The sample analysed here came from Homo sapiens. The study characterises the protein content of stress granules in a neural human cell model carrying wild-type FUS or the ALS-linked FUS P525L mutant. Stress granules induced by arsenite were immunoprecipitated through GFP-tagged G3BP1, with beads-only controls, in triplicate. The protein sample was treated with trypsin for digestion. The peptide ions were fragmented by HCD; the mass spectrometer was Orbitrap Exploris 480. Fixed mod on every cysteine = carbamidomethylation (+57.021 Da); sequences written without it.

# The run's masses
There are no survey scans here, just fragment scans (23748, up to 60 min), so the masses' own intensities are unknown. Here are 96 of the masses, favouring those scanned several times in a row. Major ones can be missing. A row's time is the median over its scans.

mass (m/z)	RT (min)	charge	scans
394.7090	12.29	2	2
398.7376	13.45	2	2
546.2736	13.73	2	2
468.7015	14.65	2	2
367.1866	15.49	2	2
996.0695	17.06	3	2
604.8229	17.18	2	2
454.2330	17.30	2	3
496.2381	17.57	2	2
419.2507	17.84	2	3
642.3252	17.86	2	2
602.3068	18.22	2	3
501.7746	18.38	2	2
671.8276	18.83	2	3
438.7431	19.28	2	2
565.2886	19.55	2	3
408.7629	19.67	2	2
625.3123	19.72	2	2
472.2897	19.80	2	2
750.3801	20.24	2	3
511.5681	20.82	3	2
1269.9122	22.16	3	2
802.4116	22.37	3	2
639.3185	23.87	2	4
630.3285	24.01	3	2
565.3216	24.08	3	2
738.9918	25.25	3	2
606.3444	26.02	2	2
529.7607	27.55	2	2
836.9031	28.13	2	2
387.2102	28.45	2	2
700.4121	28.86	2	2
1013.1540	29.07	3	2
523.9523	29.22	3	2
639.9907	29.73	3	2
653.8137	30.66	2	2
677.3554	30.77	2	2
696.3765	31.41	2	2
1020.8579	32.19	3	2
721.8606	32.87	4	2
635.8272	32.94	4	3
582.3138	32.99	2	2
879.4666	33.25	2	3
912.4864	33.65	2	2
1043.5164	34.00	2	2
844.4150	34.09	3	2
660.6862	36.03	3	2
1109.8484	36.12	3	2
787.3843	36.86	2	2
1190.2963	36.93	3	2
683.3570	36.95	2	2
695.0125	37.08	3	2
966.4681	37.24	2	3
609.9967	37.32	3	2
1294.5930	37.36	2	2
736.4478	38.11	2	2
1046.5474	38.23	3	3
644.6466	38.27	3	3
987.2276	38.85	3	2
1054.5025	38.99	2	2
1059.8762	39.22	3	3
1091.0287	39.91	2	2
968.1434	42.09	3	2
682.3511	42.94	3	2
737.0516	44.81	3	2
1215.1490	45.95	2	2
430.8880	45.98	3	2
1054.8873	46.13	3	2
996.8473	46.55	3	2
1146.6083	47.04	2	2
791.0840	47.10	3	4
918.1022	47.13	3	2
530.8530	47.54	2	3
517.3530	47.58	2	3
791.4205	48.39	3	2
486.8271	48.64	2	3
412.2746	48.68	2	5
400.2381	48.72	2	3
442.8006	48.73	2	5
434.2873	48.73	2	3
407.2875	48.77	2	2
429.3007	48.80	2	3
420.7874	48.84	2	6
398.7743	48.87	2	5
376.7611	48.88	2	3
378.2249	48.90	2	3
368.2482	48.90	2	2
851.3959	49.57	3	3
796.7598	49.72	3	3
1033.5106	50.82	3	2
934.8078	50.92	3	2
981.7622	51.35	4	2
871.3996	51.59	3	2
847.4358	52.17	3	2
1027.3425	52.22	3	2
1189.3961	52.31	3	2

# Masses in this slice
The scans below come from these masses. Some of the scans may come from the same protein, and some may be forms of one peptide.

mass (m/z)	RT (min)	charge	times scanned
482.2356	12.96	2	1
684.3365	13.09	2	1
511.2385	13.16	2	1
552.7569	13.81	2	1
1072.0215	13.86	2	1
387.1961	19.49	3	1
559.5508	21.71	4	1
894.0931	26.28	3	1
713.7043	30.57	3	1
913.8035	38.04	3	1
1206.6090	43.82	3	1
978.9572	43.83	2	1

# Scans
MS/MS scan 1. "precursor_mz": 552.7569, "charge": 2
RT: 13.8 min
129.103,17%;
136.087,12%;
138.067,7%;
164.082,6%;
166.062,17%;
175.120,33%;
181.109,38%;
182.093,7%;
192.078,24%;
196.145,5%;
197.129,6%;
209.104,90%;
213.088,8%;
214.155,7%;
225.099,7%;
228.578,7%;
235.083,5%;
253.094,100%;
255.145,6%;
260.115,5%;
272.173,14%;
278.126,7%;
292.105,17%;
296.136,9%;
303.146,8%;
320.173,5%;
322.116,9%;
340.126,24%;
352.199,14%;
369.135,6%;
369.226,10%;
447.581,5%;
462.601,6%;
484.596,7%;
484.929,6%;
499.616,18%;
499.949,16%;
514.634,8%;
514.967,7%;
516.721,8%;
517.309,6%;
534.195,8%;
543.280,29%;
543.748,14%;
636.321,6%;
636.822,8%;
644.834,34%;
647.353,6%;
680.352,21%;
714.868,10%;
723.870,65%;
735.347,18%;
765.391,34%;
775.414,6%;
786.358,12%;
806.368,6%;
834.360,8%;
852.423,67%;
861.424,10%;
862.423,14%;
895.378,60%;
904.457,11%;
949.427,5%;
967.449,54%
Candidate: HDSPDPSPPR
Confidence: confident
From: BUD13 homolog (BUD13, Q9BRD0)
Assigned peaks: 175.120 y1; 272.173 y2; 369.226 y3; 765.391 y7; 852.423 y8; 967.449 y9; 253.094 b2; 340.126 b3; 255.145 y2-NH3; 352.199 y3-NH3; 235.083 b2-H2O; 322.116 b3-H2O; 534.195 b5-H2O; 225.099 a2; 543.748 precursor-H2O++

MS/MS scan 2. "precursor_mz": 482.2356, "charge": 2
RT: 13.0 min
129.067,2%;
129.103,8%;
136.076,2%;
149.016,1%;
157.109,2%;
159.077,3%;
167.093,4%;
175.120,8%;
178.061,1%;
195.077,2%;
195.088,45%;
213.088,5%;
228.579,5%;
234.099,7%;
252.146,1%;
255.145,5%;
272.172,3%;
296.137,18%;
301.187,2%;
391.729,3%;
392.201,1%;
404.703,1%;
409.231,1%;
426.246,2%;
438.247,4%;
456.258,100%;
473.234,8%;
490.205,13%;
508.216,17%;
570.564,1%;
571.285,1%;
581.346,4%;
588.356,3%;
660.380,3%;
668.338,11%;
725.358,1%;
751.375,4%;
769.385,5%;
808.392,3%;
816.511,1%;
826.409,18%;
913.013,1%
Candidate: HGTPDPSPR
Confidence: confident
From: BUD13 homolog (BUD13, Q9BRD0)
Assigned peaks: 175.120 y1; 272.172 y2; 456.258 y4; 571.285 y5; 668.338 y6; 769.385 y7; 826.409 y8; 195.088 b2; 296.137 b3; 508.216 b5; 157.109 y1-H2O; 255.145 y2-NH3; 438.247 y4-H2O; 751.375 y7-H2O; 808.392 y8-H2O; 404.703 y8-H2O++; 490.205 b5-H2O; 167.093 a2; 473.234 precursor-H2O++; 159.077 int. GT; 213.088 int. PD

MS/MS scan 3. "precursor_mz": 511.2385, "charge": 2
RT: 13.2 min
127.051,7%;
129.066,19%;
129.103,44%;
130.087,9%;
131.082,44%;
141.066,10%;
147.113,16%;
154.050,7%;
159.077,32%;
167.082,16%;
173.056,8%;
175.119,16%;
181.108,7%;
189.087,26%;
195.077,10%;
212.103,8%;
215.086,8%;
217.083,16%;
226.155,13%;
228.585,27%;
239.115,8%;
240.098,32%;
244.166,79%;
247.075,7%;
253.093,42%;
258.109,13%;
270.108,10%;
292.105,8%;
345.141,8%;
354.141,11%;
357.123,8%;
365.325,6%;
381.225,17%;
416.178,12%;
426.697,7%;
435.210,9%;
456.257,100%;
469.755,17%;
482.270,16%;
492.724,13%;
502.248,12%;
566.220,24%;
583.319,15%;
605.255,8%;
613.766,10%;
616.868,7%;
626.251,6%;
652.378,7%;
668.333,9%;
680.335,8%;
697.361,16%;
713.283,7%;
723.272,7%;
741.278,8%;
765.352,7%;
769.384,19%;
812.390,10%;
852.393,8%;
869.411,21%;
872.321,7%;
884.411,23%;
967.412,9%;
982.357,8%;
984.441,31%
Candidate: HDTPDPSPR
Confidence: confident
From: BUD13 homolog (BUD13, Q9BRD0)
Assigned peaks: 175.119 y1; 456.257 y4; 668.333 y6; 769.384 y7; 884.411 y8; 253.093 b2; 354.141 b3; 566.220 b5

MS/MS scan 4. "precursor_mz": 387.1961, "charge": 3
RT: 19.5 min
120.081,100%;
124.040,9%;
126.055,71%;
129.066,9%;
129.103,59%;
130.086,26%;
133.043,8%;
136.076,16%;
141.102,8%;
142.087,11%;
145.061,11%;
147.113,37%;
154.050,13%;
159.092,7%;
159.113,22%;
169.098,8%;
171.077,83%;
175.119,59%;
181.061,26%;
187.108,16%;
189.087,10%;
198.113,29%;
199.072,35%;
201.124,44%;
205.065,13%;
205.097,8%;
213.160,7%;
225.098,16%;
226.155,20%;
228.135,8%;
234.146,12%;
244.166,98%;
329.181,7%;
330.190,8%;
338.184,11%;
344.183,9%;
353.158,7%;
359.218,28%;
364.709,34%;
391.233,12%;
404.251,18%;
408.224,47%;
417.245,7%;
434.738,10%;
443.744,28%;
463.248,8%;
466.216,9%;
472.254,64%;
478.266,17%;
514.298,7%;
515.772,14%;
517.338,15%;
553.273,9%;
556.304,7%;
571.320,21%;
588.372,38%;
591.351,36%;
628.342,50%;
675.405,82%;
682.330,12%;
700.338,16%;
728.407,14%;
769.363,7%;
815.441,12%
Candidate: ESGASHLSFPK
Confidence: confident
From: BUD13 homolog (BUD13, Q9BRD0)
Assigned peaks: 147.113 y1; 244.166 y2; 391.233 y3; 478.266 y4; 591.351 y5; 728.407 y6; 364.709 y6++; 815.441 y7; 408.224 y7++; 443.744 y8++; 472.254 y9++; 515.772 y10++; 344.183 y10+++; 129.103 y1-H2O; 130.086 y1-NH3; 226.155 y2-H2O; 434.738 y8-H2O++; 463.248 y9-H2O++; 199.072 b2-H2O; 189.087 a2; 338.184 int. SHL; 353.158 int. GASH; 120.081 immonium F

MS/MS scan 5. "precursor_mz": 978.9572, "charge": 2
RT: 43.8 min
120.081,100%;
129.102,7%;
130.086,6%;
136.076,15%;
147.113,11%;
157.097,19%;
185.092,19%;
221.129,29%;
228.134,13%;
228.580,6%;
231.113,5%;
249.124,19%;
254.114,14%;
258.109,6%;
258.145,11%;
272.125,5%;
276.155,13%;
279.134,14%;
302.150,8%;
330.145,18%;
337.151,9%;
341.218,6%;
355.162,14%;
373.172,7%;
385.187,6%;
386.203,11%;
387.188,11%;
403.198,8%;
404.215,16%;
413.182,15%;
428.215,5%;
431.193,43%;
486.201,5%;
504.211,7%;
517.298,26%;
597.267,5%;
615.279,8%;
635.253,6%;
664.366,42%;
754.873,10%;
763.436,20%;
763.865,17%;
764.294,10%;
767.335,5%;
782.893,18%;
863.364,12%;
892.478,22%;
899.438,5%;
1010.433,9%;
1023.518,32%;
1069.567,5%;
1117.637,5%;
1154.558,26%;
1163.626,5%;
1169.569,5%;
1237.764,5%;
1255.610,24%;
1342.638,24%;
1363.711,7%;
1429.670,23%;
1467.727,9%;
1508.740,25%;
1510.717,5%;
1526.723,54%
Candidate: (pyro)-QAFTPSSTMMEVFLQEK
Confidence: confident
From: Ubiquitin-associated protein 2-like (UBAP2L, Q14157)
Assigned peaks: 147.113 y1; 276.155 y2; 404.215 y3; 517.298 y4; 664.366 y5; 763.436 y6; 892.478 y7; 1023.518 y8; 1154.558 y9; 1255.610 y10; 1342.638 y11; 1429.670 y12; 1526.723 y13; 763.865 y13++; 330.145 b3; 431.193 b4; 615.279 b6; 129.102 y1-H2O; 130.086 y1-NH3; 258.145 y2-H2O; 386.203 y3-H2O; 387.188 y3-NH3; 413.182 b4-H2O; 597.267 b6-H2O; 302.150 a3; 403.198 a4; 157.097 int. PS-CO; 185.092 int. PS; 221.129 int. FT-CO; 231.113 int. FT-H2O; 249.124 int. FT; 254.114 int. PSS-H2O; 258.109 int. QE; 272.125 int. PSS; 373.172 int. TPSS; 504.211 int. PSSTM; 635.253 int. PSSTMM; 120.081 immonium F

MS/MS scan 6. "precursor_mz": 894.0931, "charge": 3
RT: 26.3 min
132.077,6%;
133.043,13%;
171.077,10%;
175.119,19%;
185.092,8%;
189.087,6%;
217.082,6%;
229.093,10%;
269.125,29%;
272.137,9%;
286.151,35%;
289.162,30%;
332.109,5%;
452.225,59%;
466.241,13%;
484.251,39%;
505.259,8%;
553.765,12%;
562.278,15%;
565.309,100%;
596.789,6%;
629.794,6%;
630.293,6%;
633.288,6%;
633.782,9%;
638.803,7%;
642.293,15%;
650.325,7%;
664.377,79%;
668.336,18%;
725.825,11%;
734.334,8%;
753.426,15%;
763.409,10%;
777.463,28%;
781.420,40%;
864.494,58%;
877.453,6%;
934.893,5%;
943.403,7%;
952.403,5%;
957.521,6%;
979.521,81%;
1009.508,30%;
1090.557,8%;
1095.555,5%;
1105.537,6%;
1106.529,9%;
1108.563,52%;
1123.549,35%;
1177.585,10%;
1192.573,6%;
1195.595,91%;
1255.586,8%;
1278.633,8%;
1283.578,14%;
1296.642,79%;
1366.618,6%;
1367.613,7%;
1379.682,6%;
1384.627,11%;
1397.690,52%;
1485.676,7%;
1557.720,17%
Candidate: ERPTPSLNNNCTTSEDSLVLYNR
Confidence: confident
From: Bifunctional glutamate/proline--tRNA ligase (EPRS1, P07814)
Assigned peaks: 175.119 y1; 289.162 y2; 452.225 y3; 565.309 y4; 664.377 y5; 777.463 y6; 864.494 y7; 979.521 y8; 1108.563 y9; 1195.595 y10; 1296.642 y11; 1397.690 y12; 1557.720 y13; 286.151 b2; 484.251 b4; 668.336 b6; 781.420 b7; 1009.508 b9; 505.259 b9++; 1123.549 b10; 562.278 b10++; 1283.578 b11; 642.293 b11++; 1384.627 b12; 1485.676 b13; 952.403 b17++; 272.137 y2-NH3; 1090.557 y9-H2O; 1177.585 y10-H2O; 1278.633 y11-H2O; 1379.682 y12-H2O; 269.125 b2-NH3; 466.241 b4-H2O; 650.325 b6-H2O; 763.409 b7-H2O; 877.453 b8-H2O; 1105.537 b10-H2O; 1106.529 b10-NH3; 553.765 b10-NH3++; 633.288 b11-H2O++; 633.782 b11-NH3++; 1366.618 b12-H2O; 734.334 b13-H2O++; 943.403 b17-H2O++; 753.426 a7; 1095.555 a10; 1255.586 a11; 171.077 int. TS-H2O; 185.092 int. PS; 189.087 int. TS; 217.082 int. SE; 229.093 int. NN; 332.109 int. SED; 133.043 immonium C(cam); 1367.613 b12-H2O M+1

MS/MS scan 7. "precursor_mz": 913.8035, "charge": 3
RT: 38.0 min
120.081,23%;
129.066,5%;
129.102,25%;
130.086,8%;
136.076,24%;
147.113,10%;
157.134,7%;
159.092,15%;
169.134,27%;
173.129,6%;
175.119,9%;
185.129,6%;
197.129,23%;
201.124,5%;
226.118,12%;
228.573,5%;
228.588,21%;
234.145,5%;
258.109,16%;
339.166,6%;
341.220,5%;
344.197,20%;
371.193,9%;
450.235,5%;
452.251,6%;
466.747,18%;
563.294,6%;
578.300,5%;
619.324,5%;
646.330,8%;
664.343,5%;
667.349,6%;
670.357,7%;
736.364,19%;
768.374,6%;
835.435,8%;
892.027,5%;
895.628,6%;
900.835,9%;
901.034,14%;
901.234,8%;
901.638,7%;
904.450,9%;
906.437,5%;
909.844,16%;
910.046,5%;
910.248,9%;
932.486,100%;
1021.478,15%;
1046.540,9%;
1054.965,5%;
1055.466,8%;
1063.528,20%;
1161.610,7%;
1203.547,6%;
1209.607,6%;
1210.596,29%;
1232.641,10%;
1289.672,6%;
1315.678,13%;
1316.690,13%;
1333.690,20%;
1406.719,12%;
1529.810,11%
Candidate: AGELWLPHGTVATPVFMPVGTQATMK
Confidence: confident
From: Queuine tRNA-ribosyltransferase catalytic subunit 1 (QTRT1, Q9BXR0)
Assigned peaks: 147.113 y1; 450.235 y4; 578.300 y5; 736.364 y7; 835.435 y8; 932.486 y9; 466.747 y9++; 1063.528 y10; 1210.596 y11; 1406.719 y13; 129.066 b2; 258.109 b3; 371.193 b4; 670.357 b6; 1161.610 b11; 1232.641 b12; 1333.690 b13; 667.349 b13++; 1529.810 b15; 129.102 y1-H2O; 130.086 y1-NH3; 646.330 y12-H2O++; 1315.678 b13-H2O; 169.134 int. PV-CO; 173.129 int. TV-CO; 197.129 int. PV; 201.124 int. TV; 344.197 int. PVF; 563.294 int. PHGTVA; 120.081 immonium F; 159.092 immonium W; 1316.690 b13-H2O M+1

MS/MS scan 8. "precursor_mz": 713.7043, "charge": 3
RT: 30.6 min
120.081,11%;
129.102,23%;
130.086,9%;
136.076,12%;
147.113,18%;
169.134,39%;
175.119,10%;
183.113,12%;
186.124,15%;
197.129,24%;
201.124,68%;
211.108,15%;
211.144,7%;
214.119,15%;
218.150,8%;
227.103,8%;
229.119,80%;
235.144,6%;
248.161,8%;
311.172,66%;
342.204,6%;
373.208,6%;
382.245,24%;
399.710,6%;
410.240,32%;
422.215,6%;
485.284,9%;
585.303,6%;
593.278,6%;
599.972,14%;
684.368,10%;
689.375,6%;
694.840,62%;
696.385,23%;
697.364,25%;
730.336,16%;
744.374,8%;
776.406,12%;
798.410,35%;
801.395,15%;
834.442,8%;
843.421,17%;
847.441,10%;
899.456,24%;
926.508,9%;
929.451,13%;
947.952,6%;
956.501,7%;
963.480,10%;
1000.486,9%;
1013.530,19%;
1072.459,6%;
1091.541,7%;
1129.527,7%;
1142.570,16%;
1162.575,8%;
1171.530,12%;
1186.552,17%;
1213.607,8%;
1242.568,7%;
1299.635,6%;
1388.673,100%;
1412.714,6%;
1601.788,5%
Candidate: EVIPVNVPEAQEEMKEVAK
Confidence: confident
From: Bifunctional glutamate/proline--tRNA ligase (EPRS1, P07814)
Assigned peaks: 147.113 y1; 218.150 y2; 834.442 y7; 963.480 y8; 1091.541 y9; 1162.575 y10; 1388.673 y12; 694.840 y12++; 744.374 y13++; 1601.788 y14; 801.395 y14++; 899.456 y16++; 599.972 y16+++; 229.119 b2; 342.204 b3; 129.102 y1-H2O; 130.086 y1-NH3; 211.108 b2-H2O; 201.124 a2; 169.134 int. PV-CO; 186.124 int. VN-CO; 197.129 int. PV; 211.144 int. IP; 214.119 int. VN; 227.103 int. PE; 311.172 int. PVN; 410.240 int. PVNV
Another precursor seems to contribute: ERVEAVNMAEGIIHDTETK, 3+, precursor 714.69. Ions: 248.161 y2; 585.303 b5; 593.278 y5; 684.368 b6; 730.336 y6; 798.410 b7; 843.421 y7; 929.451 b8; 956.501 y8; 1000.486 b9; 1013.530 y9; 1129.527 b10; 1142.570 y10; 1186.552 b11; 1213.607 y11; 1299.635 b12; 1412.714 b13

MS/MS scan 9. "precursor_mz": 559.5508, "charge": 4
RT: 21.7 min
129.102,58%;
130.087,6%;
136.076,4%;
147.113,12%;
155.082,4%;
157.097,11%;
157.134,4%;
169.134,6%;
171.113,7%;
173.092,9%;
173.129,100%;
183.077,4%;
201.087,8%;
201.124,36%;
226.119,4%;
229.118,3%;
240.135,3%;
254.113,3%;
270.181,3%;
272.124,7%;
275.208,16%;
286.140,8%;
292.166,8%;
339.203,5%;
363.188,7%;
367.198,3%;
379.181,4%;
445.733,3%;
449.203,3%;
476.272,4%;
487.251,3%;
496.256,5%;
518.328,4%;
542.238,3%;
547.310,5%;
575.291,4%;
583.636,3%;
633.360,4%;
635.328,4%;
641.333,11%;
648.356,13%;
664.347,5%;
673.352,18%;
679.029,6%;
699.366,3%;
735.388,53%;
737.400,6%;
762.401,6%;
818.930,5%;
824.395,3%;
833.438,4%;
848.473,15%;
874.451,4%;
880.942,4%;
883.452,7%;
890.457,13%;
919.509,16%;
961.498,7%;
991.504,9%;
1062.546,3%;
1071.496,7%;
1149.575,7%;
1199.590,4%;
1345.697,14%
Candidate: SLIGVEYKPVSATGAEDKDKK
Confidence: confident
From: Bifunctional glutamate/proline--tRNA ligase (EPRS1, P07814)
Assigned peaks: 147.113 y1; 275.208 y2; 518.328 y4; 633.360 y5; 833.438 y7; 890.457 y8; 445.733 y8++; 991.504 y9; 496.256 y9++; 1062.546 y10; 1149.575 y11; 575.291 y11++; 1345.697 y13; 673.352 y13++; 818.930 y15++; 883.452 y16++; 961.498 y18++; 641.333 y18+++; 679.029 y19+++; 201.124 b2; 762.401 b7; 737.400 b15++; 129.102 y1-H2O; 130.087 y1-NH3; 487.251 y9-H2O++; 664.347 y13-H2O++; 874.451 y16-H2O++; 173.129 a2; 155.082 int. AT-H2O; 157.097 int. GV; 171.113 int. IG; 173.092 int. AT; 183.077 int. AE-H2O; 201.087 int. AE; 229.118 int. VE; 270.181 int. IGV; 286.140 int. GVE; 292.166 int. YK; 449.203 int. GVEY; 136.076 immonium Y

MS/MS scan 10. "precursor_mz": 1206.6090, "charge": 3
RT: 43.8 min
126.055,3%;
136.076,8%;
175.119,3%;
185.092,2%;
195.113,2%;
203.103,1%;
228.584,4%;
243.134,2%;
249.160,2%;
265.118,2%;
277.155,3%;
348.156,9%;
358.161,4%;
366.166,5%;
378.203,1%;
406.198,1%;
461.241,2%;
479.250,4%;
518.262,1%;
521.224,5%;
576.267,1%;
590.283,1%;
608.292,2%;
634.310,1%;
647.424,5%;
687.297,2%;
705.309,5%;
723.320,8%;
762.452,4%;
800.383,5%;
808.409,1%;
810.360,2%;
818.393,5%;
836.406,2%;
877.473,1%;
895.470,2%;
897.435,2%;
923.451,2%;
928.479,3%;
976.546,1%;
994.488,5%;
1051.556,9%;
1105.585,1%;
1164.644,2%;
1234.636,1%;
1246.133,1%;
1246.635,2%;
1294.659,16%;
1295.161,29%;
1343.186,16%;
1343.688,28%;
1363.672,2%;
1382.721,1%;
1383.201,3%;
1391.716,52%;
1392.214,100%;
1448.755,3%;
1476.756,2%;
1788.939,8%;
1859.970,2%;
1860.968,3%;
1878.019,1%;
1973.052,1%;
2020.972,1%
Candidate: TTYLEDLPPPPEYELAPSKLEEEVDDVFLIR
Confidence: confident
From: G-rich sequence factor 1 (GRSF1, Q12849)
Assigned peaks: 175.119 y1; 647.424 y5; 762.452 y6; 877.473 y7; 976.546 y8; 1105.585 y9; 1234.636 y10; 1363.672 y11; 1476.756 y12; 1788.939 y15; 1859.970 y16; 1973.052 y17; 1051.556 y18++; 1246.133 y21++; 1294.659 y22++; 1343.186 y23++; 1391.716 y24++; 203.103 b2; 366.166 b3; 479.250 b4; 608.292 b5; 723.320 b6; 836.406 b7; 1383.201 y24-NH3++; 185.092 b2-H2O; 348.156 b3-H2O; 461.241 b4-H2O; 590.283 b5-H2O; 705.309 b6-H2O; 818.393 b7-H2O; 808.409 a7; 195.113 int. PP; 243.134 int. LE; 249.160 int. YL-CO; 265.118 int. TY; 277.155 int. YL; 358.161 int. LED; 378.203 int. TYL; 406.198 int. YLE; 518.262 int. PPPPE; 521.224 int. YLED; 136.076 immonium Y; 1246.635 y21++ M+1; 1295.161 y22++ M+1; 1343.688 y23++ M+1; 1392.214 y24++ M+1; 1860.968 y16 M+1

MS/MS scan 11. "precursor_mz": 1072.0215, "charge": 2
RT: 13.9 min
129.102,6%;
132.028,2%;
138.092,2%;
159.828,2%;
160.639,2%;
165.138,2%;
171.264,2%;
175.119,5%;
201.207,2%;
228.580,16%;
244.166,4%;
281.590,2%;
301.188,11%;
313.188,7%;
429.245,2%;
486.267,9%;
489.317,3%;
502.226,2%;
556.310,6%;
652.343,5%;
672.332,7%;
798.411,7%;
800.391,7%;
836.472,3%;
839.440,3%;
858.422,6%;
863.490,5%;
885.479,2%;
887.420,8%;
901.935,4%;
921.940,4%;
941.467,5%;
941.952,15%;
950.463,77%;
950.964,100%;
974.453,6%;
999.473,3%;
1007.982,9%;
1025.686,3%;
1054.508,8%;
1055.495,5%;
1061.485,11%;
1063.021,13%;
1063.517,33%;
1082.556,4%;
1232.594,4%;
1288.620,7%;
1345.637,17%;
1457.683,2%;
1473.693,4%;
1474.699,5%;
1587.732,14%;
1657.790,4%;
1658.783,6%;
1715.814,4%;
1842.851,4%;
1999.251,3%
Candidate: KDPSKNQGGGLSSSGAGEGQGPK
Confidence: confident
From: Bifunctional glutamate/proline--tRNA ligase (EPRS1, P07814)
Assigned peaks: 244.166 y2; 301.188 y3; 429.245 y4; 486.267 y5; 672.332 y7; 800.391 y9; 887.420 y10; 974.453 y11; 1061.485 y12; 1288.620 y15; 1345.637 y16; 1473.693 y17; 1587.732 y18; 1715.814 y19; 858.422 y19++; 901.935 y20++; 950.463 y21++; 1007.982 y22++; 556.310 b5; 798.411 b7; 1082.556 b11; 1657.790 b18; 1842.851 b20; 921.940 b20++; 129.102 y1-H2O; 941.467 y21-H2O++; 941.952 y21-NH3++; 999.473 y22-NH3++; 652.343 b6-H2O; 313.188 a3; 1063.021 precursor-H2O++; 1063.517 precursor-NH3++; 950.964 y21++ M+1; 1474.699 y17 M+1; 1658.783 b18 M+1

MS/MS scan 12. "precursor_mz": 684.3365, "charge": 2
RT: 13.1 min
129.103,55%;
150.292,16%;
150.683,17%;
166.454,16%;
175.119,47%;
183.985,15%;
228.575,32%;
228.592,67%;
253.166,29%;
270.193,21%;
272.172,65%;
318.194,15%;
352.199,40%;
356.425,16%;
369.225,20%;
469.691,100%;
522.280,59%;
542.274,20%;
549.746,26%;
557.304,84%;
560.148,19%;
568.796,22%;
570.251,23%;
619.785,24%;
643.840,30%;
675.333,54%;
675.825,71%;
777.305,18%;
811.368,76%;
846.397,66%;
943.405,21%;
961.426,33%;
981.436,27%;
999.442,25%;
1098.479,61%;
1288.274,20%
Candidate: IRHDSSDTSPPR
Confidence: confident
From: BUD13 homolog (BUD13, Q9BRD0)
Assigned peaks: 175.119 y1; 272.172 y2; 369.225 y3; 557.304 y5; 846.397 y8; 961.426 y9; 1098.479 y10; 549.746 y10++; 270.193 b2; 522.280 b4; 811.368 b7; 999.442 b9; 352.199 y3-NH3; 943.405 y9-H2O; 253.166 b2-NH3; 981.436 b9-H2O; 675.333 precursor-H2O++; 675.825 precursor-NH3++

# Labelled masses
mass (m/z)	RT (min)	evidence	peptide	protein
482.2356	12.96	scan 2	HGTPDPSPR	BUD13
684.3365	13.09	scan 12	IRHDSSDTSPPR	BUD13
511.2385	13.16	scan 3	HDTPDPSPR	BUD13
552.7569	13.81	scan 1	HDSPDPSPPR	BUD13
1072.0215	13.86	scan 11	KDPSKNQGGGLSSSGAGEGQGPK	EPRS1
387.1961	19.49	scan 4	ESGASHLSFPK	BUD13
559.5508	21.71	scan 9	SLIGVEYKPVSATGAEDKDKK	EPRS1
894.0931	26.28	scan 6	ERPTPSLNNNCTTSEDSLVLYNR	EPRS1
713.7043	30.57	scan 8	EVIPVNVPEAQEEMKEVAK	EPRS1
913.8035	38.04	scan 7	AGELWLPHGTVATPVFMPVGTQATMK	QTRT1
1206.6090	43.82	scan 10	TTYLEDLPPPPEYELAPSKLEEEVDDVFLIR	GRSF1
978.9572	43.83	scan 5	(pyro)-QAFTPSSTMMEVFLQEK	UBAP2L

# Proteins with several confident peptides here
- Scans 1, 2, 3, 4 and 12: 5 peptides of BUD13 homolog (BUD13, Q9BRD0). These scans cover residues 133-141, 145-153, 180-191, 195-204 and 304-314 of its 619 residues.
- Scans 6, 8, 9 and 11: 4 peptides of Bifunctional glutamate/proline--tRNA ligase (EPRS1, P07814). These scans cover residues 514-532, 734-756, 944-964 and 987-1009 of its 1512 residues.